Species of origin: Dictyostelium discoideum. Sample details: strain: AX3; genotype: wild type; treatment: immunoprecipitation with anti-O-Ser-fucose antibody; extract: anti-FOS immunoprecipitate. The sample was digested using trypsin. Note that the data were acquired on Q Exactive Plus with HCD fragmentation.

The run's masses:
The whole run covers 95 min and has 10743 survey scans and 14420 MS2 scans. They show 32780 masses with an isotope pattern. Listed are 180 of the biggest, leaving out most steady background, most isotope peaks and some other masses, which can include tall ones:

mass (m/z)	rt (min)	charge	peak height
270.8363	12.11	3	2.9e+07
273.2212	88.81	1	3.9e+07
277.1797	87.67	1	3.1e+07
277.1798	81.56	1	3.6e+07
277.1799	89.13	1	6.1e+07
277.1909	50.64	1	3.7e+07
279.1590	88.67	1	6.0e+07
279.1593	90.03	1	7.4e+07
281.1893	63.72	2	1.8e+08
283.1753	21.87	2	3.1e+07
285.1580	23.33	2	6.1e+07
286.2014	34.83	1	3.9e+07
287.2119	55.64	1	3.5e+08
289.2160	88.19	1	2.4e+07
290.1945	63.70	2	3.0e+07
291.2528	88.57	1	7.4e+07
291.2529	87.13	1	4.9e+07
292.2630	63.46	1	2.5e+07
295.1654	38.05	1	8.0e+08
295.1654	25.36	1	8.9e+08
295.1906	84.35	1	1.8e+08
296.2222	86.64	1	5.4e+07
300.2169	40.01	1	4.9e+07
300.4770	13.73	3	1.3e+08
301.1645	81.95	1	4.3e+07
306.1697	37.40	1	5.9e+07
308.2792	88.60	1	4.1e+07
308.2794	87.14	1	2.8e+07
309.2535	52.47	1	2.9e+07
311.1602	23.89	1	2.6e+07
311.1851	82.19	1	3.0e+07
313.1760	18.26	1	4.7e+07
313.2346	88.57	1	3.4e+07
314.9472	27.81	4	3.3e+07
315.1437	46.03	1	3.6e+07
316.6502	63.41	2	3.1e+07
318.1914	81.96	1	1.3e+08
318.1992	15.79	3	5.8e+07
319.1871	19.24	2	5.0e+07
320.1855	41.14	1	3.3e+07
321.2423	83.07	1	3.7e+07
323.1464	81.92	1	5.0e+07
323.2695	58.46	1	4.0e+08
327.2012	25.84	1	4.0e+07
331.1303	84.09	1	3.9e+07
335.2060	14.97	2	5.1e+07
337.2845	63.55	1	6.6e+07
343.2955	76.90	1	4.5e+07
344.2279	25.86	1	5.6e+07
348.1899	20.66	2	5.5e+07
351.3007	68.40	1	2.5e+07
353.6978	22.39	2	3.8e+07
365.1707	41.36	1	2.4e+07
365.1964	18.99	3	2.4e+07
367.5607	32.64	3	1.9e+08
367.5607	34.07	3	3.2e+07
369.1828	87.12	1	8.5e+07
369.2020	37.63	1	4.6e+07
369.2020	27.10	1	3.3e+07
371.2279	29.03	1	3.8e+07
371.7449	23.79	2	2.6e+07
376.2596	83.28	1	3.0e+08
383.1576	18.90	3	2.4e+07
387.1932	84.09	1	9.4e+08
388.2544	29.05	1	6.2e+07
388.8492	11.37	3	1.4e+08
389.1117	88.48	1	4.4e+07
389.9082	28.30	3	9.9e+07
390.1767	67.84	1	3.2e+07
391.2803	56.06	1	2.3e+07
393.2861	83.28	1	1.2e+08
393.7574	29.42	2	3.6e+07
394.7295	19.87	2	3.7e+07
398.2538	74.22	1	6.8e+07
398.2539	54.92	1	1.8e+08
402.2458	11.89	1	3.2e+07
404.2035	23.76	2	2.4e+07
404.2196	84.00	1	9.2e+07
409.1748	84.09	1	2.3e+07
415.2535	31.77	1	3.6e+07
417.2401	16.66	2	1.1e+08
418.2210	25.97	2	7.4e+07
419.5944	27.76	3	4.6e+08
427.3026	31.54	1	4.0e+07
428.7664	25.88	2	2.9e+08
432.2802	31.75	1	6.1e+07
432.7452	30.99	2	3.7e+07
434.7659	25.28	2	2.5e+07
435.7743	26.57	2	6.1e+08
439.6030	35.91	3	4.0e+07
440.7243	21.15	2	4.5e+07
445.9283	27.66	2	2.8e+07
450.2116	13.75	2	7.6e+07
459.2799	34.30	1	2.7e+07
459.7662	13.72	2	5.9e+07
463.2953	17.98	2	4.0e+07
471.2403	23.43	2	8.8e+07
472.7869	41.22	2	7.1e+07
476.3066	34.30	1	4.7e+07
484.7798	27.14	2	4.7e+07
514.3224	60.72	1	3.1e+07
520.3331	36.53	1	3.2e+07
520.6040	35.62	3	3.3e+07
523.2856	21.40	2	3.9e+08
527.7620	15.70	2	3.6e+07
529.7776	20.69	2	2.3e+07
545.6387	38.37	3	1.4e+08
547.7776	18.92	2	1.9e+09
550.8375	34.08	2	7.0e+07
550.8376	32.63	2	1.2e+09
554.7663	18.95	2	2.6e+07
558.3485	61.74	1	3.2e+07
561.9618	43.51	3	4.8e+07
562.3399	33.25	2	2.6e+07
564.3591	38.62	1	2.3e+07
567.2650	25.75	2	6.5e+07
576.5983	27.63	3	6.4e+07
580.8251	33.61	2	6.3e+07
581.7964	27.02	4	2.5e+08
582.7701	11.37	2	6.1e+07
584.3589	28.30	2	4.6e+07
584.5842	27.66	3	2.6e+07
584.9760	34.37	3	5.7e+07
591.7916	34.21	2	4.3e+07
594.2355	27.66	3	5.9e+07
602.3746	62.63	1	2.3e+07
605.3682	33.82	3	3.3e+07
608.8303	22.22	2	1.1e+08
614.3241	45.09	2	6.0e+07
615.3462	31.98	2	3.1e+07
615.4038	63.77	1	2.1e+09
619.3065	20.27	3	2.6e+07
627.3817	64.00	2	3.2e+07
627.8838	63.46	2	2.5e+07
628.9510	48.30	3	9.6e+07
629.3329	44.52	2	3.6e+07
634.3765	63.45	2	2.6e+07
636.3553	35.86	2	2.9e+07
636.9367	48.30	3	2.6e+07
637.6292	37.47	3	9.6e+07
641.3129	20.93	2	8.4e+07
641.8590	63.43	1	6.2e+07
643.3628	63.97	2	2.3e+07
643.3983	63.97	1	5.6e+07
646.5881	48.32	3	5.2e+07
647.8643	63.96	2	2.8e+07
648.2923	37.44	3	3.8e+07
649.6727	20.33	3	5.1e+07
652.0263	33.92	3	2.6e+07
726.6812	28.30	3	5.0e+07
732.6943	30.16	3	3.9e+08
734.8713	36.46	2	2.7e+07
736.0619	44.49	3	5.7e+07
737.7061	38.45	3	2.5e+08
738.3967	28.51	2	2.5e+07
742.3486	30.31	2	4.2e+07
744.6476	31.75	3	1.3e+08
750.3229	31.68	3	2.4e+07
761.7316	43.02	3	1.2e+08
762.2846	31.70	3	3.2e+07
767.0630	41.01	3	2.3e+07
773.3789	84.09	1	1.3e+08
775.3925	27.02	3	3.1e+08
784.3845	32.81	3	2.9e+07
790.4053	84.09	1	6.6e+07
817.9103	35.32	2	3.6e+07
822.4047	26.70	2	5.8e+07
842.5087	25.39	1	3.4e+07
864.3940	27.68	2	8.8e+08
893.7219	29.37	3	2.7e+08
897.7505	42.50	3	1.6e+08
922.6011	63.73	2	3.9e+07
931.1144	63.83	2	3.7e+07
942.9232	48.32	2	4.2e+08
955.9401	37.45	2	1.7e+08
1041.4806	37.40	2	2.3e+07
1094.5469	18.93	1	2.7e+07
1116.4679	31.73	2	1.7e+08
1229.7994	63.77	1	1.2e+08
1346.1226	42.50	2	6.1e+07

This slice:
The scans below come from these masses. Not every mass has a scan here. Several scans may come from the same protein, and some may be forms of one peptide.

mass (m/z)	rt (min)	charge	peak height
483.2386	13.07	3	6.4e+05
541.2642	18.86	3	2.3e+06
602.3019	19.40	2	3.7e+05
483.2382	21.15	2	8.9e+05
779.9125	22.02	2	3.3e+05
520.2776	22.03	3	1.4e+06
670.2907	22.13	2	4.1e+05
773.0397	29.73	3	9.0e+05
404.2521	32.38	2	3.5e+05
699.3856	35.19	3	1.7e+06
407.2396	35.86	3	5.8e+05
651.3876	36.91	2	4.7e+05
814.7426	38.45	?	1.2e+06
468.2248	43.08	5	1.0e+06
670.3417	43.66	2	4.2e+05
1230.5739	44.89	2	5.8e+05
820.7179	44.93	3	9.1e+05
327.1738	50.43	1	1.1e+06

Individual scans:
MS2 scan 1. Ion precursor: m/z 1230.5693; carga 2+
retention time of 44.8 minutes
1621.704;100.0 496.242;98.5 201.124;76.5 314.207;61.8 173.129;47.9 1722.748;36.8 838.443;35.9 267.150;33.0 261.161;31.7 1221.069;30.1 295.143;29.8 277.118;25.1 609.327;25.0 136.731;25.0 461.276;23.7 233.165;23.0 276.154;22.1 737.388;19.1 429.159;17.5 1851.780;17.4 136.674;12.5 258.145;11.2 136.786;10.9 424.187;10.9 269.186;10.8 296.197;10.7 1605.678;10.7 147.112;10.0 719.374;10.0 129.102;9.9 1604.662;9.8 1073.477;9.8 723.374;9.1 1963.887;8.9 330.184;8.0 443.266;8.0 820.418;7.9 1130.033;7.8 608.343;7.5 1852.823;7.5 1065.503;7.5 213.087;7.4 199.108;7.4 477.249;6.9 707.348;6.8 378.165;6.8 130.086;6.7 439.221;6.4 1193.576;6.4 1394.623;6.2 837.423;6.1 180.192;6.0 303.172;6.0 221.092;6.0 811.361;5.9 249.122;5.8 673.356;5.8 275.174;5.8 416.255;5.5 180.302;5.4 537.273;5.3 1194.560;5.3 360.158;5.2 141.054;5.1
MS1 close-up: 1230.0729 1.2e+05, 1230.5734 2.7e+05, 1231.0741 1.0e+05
Peak identities: 147.112 -> y1, 276.154 -> y2, 439.221 -> y3, 496.242 -> y4, 609.327 -> y5, 723.374 -> y6, 837.423 -> y7, 1065.503 -> y9, 1193.576 -> y10, 1621.704 -> y14, 811.361 -> y14 2+, 1722.748 -> y15, 1851.780 -> y16, 1073.477 -> y18 2+, 1130.033 -> y19 2+, 201.124 -> b2, 314.207 -> b3, 461.276 -> b4, 608.343 -> b5, 737.388 -> b6, 838.443 -> b7, 1394.623 -> b12, 1963.887 -> b17, 129.102 -> y1-H2O, 130.086 -> y1-NH3, 258.145 -> y2-H2O, 1604.662 -> y14-NH3, 296.197 -> b3-H2O, 443.266 -> b4-H2O, 719.374 -> b6-H2O, 820.418 -> b7-H2O, 1605.678 -> b14-NH3, 173.129 -> a2, 1221.069 -> prec-H2O 2+, 199.108 -> TP internal, 221.092 -> GY internal, 233.165 -> IF-CO internal, 249.122 -> FE-CO internal, 261.161 -> IF internal, 267.150 -> FF-CO internal, 277.118 -> FE internal, 295.143 -> FF internal, 360.158 -> FET-H2O internal, 378.165 -> FET internal, 424.187 -> FFE internal, 429.159 -> PTDD internal, 537.273 -> IFFE internal
Best candidate: SIIFFETPTDDQNNNNIGYEK selected as M+1
Confidence: 0.99
Source protein: Uncharacterized protein (DDB_G0267828, Q55G46)

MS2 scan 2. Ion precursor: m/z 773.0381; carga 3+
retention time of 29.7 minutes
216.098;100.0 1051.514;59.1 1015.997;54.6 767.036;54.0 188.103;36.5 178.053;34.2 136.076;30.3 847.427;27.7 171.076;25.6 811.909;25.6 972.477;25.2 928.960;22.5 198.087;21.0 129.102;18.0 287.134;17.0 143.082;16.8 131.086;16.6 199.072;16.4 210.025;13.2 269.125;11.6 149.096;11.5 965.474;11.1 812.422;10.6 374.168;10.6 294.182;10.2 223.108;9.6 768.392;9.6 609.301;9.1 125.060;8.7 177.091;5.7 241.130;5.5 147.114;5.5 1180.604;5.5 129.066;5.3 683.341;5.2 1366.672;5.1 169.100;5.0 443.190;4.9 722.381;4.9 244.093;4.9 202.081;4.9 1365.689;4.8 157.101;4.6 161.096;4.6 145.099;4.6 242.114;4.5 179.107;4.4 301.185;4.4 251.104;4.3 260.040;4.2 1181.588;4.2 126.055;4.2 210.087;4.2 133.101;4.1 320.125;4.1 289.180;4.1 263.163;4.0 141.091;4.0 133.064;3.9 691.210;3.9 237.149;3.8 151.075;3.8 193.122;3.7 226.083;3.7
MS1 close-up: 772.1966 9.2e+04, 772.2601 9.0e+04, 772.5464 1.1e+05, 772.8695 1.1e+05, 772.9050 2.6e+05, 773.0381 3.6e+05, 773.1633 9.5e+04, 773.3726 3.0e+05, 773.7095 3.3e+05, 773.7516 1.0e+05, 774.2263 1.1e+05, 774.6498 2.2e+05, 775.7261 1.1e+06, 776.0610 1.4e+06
Peak identities: 147.114 -> y1, 294.182 -> y2, 609.301 -> y5, 722.381 -> y6, 965.474 -> y8, 1180.604 -> y10, 1365.689 -> y12, 683.341 -> y12 2+, 768.392 -> y14 2+, 811.909 -> y15 2+, 847.427 -> y16 2+, 928.960 -> y17 2+, 972.477 -> y18 2+, 1015.997 -> y19 2+, 1051.514 -> y20 2+, 216.098 -> b2, 287.134 -> b3, 374.168 -> b4, 129.102 -> y1-H2O, 198.087 -> b2-H2O, 199.072 -> b2-NH3, 269.125 -> b3-H2O, 443.190 -> b5-H2O, 188.103 -> a2, 767.036 -> prec-H2O 3+, 202.081 -> NS internal, 223.108 -> SY-CO internal, 244.093 -> DQ internal, 251.104 -> SY internal, 136.076 -> immonium Y
Best candidate: NTASSYASGINASKDQLNSNFK
Confidence: 0.99
Source protein: Uncharacterized protein (DDB_G0289693, Q54H57)

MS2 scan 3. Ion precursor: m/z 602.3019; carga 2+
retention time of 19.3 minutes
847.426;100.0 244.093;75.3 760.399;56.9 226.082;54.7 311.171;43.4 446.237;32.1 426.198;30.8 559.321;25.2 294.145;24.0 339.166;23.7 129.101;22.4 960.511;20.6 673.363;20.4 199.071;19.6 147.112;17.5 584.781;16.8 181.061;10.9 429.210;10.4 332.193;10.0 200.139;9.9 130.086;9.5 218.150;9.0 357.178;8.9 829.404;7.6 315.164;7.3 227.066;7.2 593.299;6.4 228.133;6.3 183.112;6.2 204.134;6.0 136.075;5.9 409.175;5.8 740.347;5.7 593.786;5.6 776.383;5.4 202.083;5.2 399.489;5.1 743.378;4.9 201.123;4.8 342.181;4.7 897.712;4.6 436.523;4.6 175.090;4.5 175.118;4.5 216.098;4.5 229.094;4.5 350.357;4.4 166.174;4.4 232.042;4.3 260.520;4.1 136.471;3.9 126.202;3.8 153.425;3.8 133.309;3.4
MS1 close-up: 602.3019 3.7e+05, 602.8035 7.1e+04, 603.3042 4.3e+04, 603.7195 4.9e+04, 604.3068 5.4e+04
Peak identities: 147.112 -> y1, 218.150 -> y2, 332.193 -> y3, 446.237 -> y4, 559.321 -> y5, 673.363 -> y6, 760.399 -> y7, 847.426 -> y8, 960.511 -> y9, 244.093 -> b2, 357.178 -> b3, 129.101 -> y1-H2O, 130.086 -> y1-NH3, 200.139 -> y2-H2O, 201.123 -> y2-NH3, 315.164 -> y3-NH3, 429.210 -> y4-NH3, 226.082 -> b2-H2O, 227.066 -> b2-NH3, 339.166 -> b3-H2O, 426.198 -> b4-H2O, 216.098 -> a2, 593.299 -> prec-H2O 2+, 593.786 -> prec-NH3 2+, 202.083 -> SN internal, 228.133 -> NI internal, 229.094 -> NN internal, 342.181 -> NLN internal
Best candidate: ENISSNLNNAK
Confidence: 0.99
Source protein: Uncharacterized protein (DDB_G0289693, Q54H57)

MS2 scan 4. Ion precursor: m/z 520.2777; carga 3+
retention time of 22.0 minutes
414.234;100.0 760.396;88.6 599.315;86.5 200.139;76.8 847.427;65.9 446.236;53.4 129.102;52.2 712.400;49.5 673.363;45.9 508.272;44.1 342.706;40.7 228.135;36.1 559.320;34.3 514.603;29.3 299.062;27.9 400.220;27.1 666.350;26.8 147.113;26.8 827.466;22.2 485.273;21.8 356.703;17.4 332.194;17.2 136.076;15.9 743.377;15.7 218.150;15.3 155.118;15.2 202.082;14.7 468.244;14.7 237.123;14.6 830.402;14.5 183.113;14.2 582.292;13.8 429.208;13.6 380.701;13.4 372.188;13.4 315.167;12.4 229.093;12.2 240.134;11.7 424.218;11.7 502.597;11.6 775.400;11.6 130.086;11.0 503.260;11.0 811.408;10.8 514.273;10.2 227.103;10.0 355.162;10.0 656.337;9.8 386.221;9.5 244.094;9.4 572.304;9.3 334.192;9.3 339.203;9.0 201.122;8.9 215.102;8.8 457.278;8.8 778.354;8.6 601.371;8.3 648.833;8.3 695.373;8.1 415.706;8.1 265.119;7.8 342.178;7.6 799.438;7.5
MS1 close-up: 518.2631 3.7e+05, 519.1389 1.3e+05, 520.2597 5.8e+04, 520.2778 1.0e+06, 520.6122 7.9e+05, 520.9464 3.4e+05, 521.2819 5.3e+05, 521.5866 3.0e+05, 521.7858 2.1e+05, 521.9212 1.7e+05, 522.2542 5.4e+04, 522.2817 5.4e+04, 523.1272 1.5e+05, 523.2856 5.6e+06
Relative to scan 3, the neutral mass is about 355.22 Da heavier. Recurring here: that scan's y1, y2, y3, y4, y5, y6, y7 and y8. Moved by the same mass: that scan's b2 to 599.315 (b5 here), b3 to 712.400 (b6 here).
Peak identities: 147.113 -> y1, 218.150 -> y2, 332.194 -> y3, 446.236 -> y4, 559.320 -> y5, 673.363 -> y6, 760.396 -> y7, 380.701 -> y7 2+, 847.427 -> y8, 424.218 -> y8 2+, 666.350 -> y12 2+, 228.135 -> b2, 485.273 -> b4, 599.315 -> b5, 712.400 -> b6, 356.703 -> b6 2+, 799.438 -> b7, 400.220 -> b7 2+, 129.102 -> y1-H2O, 130.086 -> y1-NH3, 201.122 -> y2-NH3, 315.167 -> y3-NH3, 429.208 -> y4-NH3, 656.337 -> y6-NH3, 372.188 -> y7-NH3 2+, 830.402 -> y8-NH3, 415.706 -> y8-NH3 2+, 339.203 -> b3-NH3, 468.244 -> b4-NH3, 582.292 -> b5-NH3, 695.373 -> b6-NH3, 200.139 -> a2, 457.278 -> a4, 514.273 -> prec-H2O 3+, 514.603 -> prec-NH3 3+, 202.082 -> SN internal, 229.093 -> NN internal, 244.094 -> EN internal, 342.178 -> NLN internal
Best candidate: NIKENISSNLNNAK
Confidence: 0.99
Source protein: Uncharacterized protein (DDB_G0289693, Q54H57)

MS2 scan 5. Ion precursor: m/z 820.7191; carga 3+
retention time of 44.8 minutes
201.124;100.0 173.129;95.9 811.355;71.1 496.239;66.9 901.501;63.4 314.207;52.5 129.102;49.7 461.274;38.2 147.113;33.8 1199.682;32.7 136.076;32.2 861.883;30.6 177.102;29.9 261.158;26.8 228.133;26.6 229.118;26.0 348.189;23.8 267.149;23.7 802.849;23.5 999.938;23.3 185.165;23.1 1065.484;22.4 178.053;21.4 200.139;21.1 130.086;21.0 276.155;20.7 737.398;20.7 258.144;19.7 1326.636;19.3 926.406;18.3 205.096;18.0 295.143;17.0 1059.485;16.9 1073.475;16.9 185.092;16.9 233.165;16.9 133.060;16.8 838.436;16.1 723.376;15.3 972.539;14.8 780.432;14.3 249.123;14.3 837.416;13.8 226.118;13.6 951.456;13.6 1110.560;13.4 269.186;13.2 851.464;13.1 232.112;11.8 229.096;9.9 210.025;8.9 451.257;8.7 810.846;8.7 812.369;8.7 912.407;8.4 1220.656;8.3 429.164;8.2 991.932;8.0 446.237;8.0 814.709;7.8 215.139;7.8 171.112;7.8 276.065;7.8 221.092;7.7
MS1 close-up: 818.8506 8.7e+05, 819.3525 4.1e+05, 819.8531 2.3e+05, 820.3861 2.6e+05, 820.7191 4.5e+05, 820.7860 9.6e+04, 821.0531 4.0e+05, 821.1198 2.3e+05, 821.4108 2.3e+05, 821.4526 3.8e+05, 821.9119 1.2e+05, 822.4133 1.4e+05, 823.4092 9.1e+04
Peak identities: 147.113 -> y1, 276.155 -> y2, 496.239 -> y4, 723.376 -> y6, 837.416 -> y7, 951.456 -> y8, 1065.484 -> y9, 811.355 -> y14 2+, 861.883 -> y15 2+, 926.406 -> y16 2+, 999.938 -> y17 2+, 1073.475 -> y18 2+, 201.124 -> b2, 314.207 -> b3, 461.274 -> b4, 737.398 -> b6, 838.436 -> b7, 129.102 -> y1-H2O, 130.086 -> y1-NH3, 258.144 -> y2-H2O, 802.849 -> y14-NH3 2+, 173.129 -> a2, 814.709 -> prec-NH3 3+, 171.112 -> IG internal, 200.139 -> NI-CO internal, 221.092 -> GY internal, 228.133 -> NI internal, 229.096 -> NN internal, 233.165 -> IF-CO internal, 261.158 -> IF internal, 267.149 -> FF-CO internal, 295.143 -> FF internal, 429.164 -> PTDD internal, 136.076 -> immonium Y
Best candidate: SIIFFETPTDDQNNNNIGYEK selected as M+1
Confidence: 0.99
Source protein: Uncharacterized protein (DDB_G0267828, Q55G46)

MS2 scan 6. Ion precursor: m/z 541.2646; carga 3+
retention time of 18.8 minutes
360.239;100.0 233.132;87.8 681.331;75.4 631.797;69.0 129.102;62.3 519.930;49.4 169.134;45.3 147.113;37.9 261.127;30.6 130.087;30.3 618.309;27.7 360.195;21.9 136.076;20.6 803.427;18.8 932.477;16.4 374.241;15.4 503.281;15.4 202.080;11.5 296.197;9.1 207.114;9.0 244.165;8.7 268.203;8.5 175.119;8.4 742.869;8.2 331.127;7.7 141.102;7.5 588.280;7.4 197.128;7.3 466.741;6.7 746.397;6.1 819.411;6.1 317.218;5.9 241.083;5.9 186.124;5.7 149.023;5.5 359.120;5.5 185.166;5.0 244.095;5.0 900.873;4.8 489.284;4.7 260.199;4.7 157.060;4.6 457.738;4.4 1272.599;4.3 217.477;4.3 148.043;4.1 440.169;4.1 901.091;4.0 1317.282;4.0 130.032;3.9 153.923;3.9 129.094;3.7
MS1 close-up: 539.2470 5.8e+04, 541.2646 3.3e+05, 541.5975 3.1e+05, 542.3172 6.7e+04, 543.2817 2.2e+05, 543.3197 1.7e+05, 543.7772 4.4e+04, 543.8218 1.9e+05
Peak identities: 147.113 -> y1, 260.199 -> y2, 317.218 -> y3, 374.241 -> y4, 503.281 -> y5, 618.309 -> y6, 746.397 -> y7, 803.427 -> y8, 932.477 -> y9, 466.741 -> y9 2+, 588.280 -> y11 2+, 631.797 -> y12 2+, 681.331 -> y13 2+, 261.127 -> b2, 360.195 -> b3, 129.102 -> y1-H2O, 130.087 -> y1-NH3, 457.738 -> y9-H2O 2+, 197.128 -> b2-CH4SO, 296.197 -> b3-CH4SO, 233.132 -> a2, 519.930 -> prec-CH4SO 3+, 186.124 -> GK internal, 202.080 -> SN internal, 331.127 -> SNE internal, 359.120 -> DEGG internal
Best candidate: M(+15.99)LVSNEEGKDEGGIK
Confidence: 0.99
Source protein: Uncharacterized protein (DDB_G0267828, Q55G46)

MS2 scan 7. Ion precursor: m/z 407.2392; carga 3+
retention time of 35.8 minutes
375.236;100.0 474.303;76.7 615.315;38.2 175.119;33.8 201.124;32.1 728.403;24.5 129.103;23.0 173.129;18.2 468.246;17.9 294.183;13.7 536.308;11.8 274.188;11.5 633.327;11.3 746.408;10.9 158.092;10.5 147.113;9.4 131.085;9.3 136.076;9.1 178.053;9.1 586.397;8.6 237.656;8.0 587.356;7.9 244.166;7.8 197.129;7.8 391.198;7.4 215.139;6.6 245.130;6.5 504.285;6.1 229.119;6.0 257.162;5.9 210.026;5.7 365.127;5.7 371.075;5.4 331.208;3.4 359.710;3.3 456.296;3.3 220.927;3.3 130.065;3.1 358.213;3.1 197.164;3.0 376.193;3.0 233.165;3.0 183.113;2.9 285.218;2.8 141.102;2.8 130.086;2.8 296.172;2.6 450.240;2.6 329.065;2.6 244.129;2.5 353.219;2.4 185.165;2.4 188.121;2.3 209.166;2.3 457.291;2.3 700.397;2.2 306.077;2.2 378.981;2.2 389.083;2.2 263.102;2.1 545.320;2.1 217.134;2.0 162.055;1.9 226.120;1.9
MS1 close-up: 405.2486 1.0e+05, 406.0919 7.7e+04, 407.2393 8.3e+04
Peak identities: 175.119 -> y1, 274.188 -> y2, 375.236 -> y3, 188.121 -> y3 2+, 474.303 -> y4, 237.656 -> y4 2+, 633.327 -> b5, 746.408 -> b6, 158.092 -> y1-NH3, 257.162 -> y2-NH3, 358.213 -> y3-NH3, 456.296 -> y4-H2O, 353.219 -> b3-H2O, 468.246 -> b4-H2O, 615.315 -> b5-H2O, 728.403 -> b6-H2O, 215.139 -> a2, 173.129 -> VT-CO internal, 183.113 -> VT-H2O internal, 201.124 -> VT internal, 244.129 -> KD internal, 263.102 -> DF internal, 391.198 -> KDF internal, 504.285 -> IKDF internal
Best candidate: EIKDFLVTVR
Confidence: 0.99
Source protein: Large ribosomal subunit protein eL38 (rpl38, Q55GJ7)

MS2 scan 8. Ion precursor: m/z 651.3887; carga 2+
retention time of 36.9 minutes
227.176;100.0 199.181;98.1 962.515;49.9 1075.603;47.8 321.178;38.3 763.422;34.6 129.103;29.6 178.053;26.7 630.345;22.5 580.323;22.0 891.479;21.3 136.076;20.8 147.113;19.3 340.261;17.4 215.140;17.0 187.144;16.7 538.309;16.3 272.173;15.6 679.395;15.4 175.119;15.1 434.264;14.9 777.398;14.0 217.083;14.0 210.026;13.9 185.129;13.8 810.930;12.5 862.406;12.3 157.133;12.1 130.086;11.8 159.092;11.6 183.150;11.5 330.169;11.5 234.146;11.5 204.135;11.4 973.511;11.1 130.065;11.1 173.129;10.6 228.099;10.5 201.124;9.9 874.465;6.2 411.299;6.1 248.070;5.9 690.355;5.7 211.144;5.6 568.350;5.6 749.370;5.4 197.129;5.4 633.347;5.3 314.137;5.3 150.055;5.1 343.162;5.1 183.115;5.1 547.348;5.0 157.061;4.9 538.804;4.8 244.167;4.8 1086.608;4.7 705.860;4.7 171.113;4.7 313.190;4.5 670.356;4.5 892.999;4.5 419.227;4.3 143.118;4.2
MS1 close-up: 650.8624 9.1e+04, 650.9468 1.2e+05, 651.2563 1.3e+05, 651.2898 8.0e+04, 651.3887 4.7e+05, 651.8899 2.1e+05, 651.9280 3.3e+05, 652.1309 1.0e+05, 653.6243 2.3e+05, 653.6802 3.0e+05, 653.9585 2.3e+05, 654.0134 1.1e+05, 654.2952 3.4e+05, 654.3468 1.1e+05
Peak identities: 147.113 -> y1, 234.146 -> y2, 321.178 -> y3, 434.264 -> y4, 547.348 -> y5, 763.422 -> y7, 891.479 -> y8, 962.515 -> y9, 1075.603 -> y10, 538.309 -> y10 2+, 227.176 -> b2, 340.261 -> b3, 411.299 -> b4, 129.103 -> y1-H2O, 130.086 -> y1-NH3, 874.465 -> y8-NH3, 199.181 -> a2, 157.133 -> LA-CO internal, 173.129 -> IS-CO internal, 183.115 -> IS-H2O internal, 185.129 -> LA internal, 201.124 -> IS internal, 217.083 -> SE internal, 313.190 -> LAQ internal, 330.169 -> SEL internal
Best candidate: LLLAQSELISSK
Confidence: 0.99
Source protein: Band 7 domain-containing protein (DDB_G0290995, Q54F95)

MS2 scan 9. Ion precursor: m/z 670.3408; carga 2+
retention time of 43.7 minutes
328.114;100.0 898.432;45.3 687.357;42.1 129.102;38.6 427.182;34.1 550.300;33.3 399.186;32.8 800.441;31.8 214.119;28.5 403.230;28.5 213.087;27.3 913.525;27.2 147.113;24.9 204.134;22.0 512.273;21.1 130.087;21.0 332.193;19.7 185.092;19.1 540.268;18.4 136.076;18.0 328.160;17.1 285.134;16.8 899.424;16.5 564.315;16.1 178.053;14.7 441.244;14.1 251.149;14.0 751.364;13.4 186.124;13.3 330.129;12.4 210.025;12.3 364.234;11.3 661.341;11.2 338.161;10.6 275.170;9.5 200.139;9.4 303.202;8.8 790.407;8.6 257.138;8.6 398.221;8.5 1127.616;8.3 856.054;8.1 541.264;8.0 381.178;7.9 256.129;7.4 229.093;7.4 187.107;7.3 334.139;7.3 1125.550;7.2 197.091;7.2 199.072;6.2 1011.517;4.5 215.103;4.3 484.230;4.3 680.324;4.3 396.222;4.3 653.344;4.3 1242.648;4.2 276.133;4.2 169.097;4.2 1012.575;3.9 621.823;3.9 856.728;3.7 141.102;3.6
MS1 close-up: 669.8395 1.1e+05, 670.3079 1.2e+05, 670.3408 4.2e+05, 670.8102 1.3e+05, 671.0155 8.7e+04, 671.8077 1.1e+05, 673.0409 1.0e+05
Peak identities: 147.113 -> y1, 303.202 -> y3, 680.324 -> y6, 751.364 -> y7, 898.432 -> y8, 1011.517 -> y9, 1125.550 -> y10, 214.119 -> b2, 328.160 -> b3, 441.244 -> b4, 129.102 -> y1-H2O, 130.087 -> y1-NH3, 197.091 -> b2-NH3, 186.124 -> a2, 334.139 -> FAD internal
Best candidate: VNNIFADFDGVK selected as M+1
Confidence: 0.95
Source protein: Actin-related protein 2/3 complex subunit 2 (arcB, O96623)

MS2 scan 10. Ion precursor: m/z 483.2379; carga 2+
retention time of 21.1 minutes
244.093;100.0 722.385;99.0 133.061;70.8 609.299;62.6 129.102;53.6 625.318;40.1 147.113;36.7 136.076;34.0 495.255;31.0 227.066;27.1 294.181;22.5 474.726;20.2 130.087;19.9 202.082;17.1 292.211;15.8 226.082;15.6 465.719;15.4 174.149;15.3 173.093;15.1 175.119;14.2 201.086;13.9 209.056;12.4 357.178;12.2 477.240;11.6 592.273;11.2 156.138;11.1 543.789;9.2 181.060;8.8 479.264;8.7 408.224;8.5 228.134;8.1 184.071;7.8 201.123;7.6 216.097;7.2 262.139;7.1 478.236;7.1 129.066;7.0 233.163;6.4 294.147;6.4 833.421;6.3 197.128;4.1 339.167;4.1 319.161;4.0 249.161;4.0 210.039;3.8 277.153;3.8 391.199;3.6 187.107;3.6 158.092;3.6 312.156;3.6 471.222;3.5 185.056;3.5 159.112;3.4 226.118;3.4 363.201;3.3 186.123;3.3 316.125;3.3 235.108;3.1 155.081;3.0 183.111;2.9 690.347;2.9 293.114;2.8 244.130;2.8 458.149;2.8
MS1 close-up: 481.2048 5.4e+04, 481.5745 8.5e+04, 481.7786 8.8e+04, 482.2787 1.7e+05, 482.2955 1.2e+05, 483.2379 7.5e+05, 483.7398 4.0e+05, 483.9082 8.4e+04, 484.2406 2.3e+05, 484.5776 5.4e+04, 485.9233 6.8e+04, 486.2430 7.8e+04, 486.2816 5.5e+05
Compared with scan 2, the neutral mass is about 1351.63 Da lighter. Shared peaks include that scan's y1, y2, y5 and y6.
Peak identities: 147.113 -> y1, 294.181 -> y2, 408.224 -> y3, 495.255 -> y4, 609.299 -> y5, 722.385 -> y6, 244.093 -> b2, 357.178 -> b3, 471.222 -> b4, 129.102 -> y1-H2O, 130.087 -> y1-NH3, 277.153 -> y2-NH3, 391.199 -> y3-NH3, 592.273 -> y5-NH3, 833.421 -> y7-NH3, 226.082 -> b2-H2O, 227.066 -> b2-NH3, 339.167 -> b3-H2O, 216.097 -> a2, 474.726 -> prec-NH3 2+, 184.071 -> NS-H2O internal, 202.082 -> NS internal, 228.134 -> LN internal, 316.125 -> NSN internal
Best candidate: DQLNSNFK
Confidence: 0.99
Source protein: Uncharacterized protein (DDB_G0289693, Q54H57)

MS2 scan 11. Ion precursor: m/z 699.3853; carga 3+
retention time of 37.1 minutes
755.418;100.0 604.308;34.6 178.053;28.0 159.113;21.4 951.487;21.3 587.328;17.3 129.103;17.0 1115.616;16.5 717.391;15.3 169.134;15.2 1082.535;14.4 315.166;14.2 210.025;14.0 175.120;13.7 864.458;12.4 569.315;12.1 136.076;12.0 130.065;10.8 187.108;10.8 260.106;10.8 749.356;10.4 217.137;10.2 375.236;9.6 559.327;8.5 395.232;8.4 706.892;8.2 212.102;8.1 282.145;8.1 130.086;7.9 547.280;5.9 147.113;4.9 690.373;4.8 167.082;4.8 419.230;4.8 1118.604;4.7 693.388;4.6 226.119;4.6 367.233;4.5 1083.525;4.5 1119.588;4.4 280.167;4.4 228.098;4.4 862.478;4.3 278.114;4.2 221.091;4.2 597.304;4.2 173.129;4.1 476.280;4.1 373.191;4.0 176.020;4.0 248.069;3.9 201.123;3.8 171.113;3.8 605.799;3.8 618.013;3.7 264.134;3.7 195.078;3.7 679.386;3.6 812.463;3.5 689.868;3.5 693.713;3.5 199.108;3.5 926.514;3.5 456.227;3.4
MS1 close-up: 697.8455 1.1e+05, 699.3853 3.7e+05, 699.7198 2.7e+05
Peak identities: 147.113 -> y1, 476.280 -> y4, 690.373 -> y6, 1115.616 -> y10, 706.892 -> y13 2+, 755.418 -> y14 2+, 862.478 -> y16 2+, 926.514 -> y17 2+, 618.013 -> y17 3+, 373.191 -> b3, 587.328 -> b5, 129.103 -> y1-H2O, 130.086 -> y1-NH3, 456.227 -> b4-H2O, 569.315 -> b5-H2O, 217.137 -> a2, 559.327 -> a5, 693.388 -> prec-H2O 3+, 693.713 -> prec-NH3 3+, 264.134 -> PPS-H2O internal, 282.145 -> PPS internal, 395.232 -> LPPS internal
Best candidate: LMQTLPPSIPTVQVDSNKK
Confidence: 0.90
Source protein: Large ribosomal subunit protein eL38 (rpl38, Q55GJ7)
Probable second peptide in the scan: SVQMSFIGGDSIR, 2+, precursor 698.85. Ions: 175.120 -> y1, 187.108 -> b2, 315.166 -> b3, 375.236 -> y3, 547.280 -> y5, 604.308 -> y6, 717.391 -> y7, 864.458 -> y8, 951.487 -> y9, 1082.535 -> y10

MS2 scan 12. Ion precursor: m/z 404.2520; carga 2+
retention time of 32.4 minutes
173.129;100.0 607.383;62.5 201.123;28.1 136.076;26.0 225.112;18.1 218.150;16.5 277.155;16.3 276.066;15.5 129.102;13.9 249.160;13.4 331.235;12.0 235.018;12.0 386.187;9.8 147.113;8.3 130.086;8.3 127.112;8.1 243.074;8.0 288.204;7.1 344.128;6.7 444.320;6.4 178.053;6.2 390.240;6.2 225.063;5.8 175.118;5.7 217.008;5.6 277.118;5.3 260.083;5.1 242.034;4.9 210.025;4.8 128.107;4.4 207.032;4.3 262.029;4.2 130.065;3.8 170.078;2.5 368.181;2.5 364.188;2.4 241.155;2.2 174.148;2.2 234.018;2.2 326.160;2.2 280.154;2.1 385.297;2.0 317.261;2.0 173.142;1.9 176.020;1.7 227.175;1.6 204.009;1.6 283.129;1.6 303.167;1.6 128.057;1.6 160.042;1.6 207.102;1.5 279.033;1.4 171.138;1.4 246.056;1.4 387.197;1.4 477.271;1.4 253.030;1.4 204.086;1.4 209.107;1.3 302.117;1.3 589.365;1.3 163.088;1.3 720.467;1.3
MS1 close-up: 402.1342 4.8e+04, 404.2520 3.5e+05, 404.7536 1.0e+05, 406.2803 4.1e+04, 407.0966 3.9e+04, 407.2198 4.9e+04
Peak identities: 147.113 -> y1, 218.150 -> y2, 331.235 -> y3, 444.320 -> y4, 607.383 -> y5, 720.467 -> y6, 201.123 -> b2, 364.188 -> b3, 477.271 -> b4, 129.102 -> y1-H2O, 130.086 -> y1-NH3, 173.129 -> a2, 227.175 -> LL internal, 249.160 -> LY-CO internal, 277.155 -> LY internal, 390.240 -> LYL internal, 136.076 -> immonium Y
Best candidate: SLYLLAK
Confidence: 0.99
Source protein: Large ribosomal subunit protein uL29m (DDB_G0283823, Q54QH6)

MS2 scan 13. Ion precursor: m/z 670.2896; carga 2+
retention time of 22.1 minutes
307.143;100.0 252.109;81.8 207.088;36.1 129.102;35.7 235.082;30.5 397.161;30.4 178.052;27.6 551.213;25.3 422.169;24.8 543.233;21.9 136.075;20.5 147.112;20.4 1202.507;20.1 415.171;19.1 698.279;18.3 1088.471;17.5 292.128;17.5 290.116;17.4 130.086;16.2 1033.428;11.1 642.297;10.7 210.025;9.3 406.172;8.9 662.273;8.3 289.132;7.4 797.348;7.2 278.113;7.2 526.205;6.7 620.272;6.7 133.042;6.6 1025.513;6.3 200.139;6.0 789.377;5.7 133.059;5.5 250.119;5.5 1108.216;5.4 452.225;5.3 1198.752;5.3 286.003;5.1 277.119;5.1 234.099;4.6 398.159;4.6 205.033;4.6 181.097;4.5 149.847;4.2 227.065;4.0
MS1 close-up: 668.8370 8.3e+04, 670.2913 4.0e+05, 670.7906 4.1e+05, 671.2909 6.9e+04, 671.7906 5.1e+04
Peak identities: 147.112 -> y1, 307.143 -> y2, 422.169 -> y3, 551.213 -> y4, 698.279 -> y5, 797.348 -> y6, 1088.471 -> y8, 1202.507 -> y9, 252.109 -> b2, 415.171 -> b3, 543.233 -> b4, 642.297 -> b5, 1033.428 -> b8, 129.102 -> y1-H2O, 130.086 -> y1-NH3, 289.132 -> y2-H2O, 290.116 -> y2-NH3, 234.099 -> b2-H2O, 235.082 -> b2-NH3, 397.161 -> b3-H2O, 526.205 -> b4-NH3, 250.119 -> NY-CO internal, 277.119 -> FE internal, 278.113 -> NY internal, 292.128 -> YQ internal, 406.172 -> NYQ internal, 133.042 -> immonium C(cam), 136.075 -> immonium Y
Best candidate: HNYQVFEDC(+57.02)K
Confidence: 0.99
Source protein: Uncharacterized protein (DDB_G0267828, Q55G46)

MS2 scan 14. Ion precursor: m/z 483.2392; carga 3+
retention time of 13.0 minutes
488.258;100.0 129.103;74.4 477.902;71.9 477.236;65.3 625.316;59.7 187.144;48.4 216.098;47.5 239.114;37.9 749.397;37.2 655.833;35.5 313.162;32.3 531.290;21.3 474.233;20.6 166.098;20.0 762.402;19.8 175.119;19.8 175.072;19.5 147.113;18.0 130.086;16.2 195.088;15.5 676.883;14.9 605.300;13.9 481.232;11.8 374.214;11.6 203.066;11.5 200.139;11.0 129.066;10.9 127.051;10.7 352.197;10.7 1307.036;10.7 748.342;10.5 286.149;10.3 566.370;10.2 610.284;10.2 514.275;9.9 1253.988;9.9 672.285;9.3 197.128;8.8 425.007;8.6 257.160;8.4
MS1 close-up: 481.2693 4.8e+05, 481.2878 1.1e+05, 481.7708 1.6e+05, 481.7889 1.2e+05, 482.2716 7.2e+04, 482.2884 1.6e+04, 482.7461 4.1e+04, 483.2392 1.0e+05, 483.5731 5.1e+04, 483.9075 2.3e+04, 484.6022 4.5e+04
Peak identities: 175.119 -> y1, 374.214 -> y3, 488.258 -> y4, 625.316 -> y5, 313.162 -> y5 2+, 605.300 -> y10 2+, 239.114 -> b2, 352.197 -> b3, 610.284 -> b5, 286.149 -> y2-NH3, 477.236 -> prec-H2O 3+
Best candidate: HTIEENVHNAQR
Confidence: 0.99
Source protein: Uncharacterized protein (DDB_G0289693, Q54H57)

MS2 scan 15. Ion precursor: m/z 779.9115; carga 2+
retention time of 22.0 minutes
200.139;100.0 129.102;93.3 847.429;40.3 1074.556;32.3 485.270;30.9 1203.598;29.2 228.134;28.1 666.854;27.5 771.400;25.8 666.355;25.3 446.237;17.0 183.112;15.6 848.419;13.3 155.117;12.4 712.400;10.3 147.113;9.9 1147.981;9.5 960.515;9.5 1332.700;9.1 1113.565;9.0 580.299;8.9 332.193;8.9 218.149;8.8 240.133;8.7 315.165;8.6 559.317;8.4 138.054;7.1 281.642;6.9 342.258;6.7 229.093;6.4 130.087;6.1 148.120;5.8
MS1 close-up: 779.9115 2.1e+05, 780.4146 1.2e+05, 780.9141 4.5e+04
The same neutral mass as scan 4, at another charge and at about the same time. Recurring here: that scan's b6, y1, y2, y3, y4, y5, y8 and y12 2+.
Peak identities: 147.113 -> y1, 218.149 -> y2, 332.193 -> y3, 446.237 -> y4, 559.317 -> y5, 847.429 -> y8, 960.515 -> y9, 1074.556 -> y10, 1203.598 -> y11, 666.355 -> y12 2+, 228.134 -> b2, 485.270 -> b4, 712.400 -> b6, 129.102 -> y1-H2O, 130.087 -> y1-NH3, 315.165 -> y3-NH3, 200.139 -> a2, 771.400 -> prec-NH3 2+, 229.093 -> NN internal, 666.854 -> y12 2+ isotope
Best candidate: NIKENISSNLNNAK
Confidence: 0.99
Source protein: Uncharacterized protein (DDB_G0289693, Q54H57)

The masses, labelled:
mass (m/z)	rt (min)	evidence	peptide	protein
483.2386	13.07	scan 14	HTIEENVHNAQR	Uncharacterized protein (Q54H57)
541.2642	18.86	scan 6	M(+15.99)LVSNEEGKDEGGIK	Uncharacterized protein (Q55G46)
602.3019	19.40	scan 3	ENISSNLNNAK	Uncharacterized protein (Q54H57)
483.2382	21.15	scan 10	DQLNSNFK	Uncharacterized protein (Q54H57)
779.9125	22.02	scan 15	NIKENISSNLNNAK	Uncharacterized protein (Q54H57)
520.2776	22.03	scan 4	NIKENISSNLNNAK	Uncharacterized protein (Q54H57)
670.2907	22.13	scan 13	HNYQVFEDC(+57.02)K	Uncharacterized protein (Q55G46)
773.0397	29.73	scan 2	NTASSYASGINASKDQLNSNFK	Uncharacterized protein (Q54H57)
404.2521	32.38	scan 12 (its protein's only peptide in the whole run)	SLYLLAK	Large ribosomal subunit protein uL29m (Q54QH6) (rests on one peptide)
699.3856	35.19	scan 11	LMQTLPPSIPTVQVDSNKK	rpl38
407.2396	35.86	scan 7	EIKDFLVTVR	rpl38
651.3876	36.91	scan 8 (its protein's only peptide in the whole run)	LLLAQSELISSK	Band 7 domain-containing protein (Q54F95) (rests on one peptide)
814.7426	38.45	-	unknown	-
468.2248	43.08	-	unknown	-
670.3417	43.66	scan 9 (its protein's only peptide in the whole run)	VNNIFADFDGVK selected as M+1	arcB (rests on one peptide)
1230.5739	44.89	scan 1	SIIFFETPTDDQNNNNIGYEK selected as M+1	Uncharacterized protein (Q55G46)
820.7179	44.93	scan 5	SIIFFETPTDDQNNNNIGYEK selected as M+1	Uncharacterized protein (Q55G46)
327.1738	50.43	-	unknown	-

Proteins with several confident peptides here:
- Scans 1, 5, 6 and 13: 3 peptides of Uncharacterized protein (DDB_G0267828, Q55G46). These scans cover residues 723-737, 770-779 and 782-802 of its 827 residues.
- Scans 2, 3, 4, 10, 14 and 15: 5 peptides of Uncharacterized protein (DDB_G0289693, Q54H57). These scans cover residues 23-70 of its 119 residues.
- Scans 7 and 11: 2 peptides of Large ribosomal subunit protein eL38 (rpl38, Q55GJ7). These scans cover residues 7-16 and 57-75 of its 75 residues.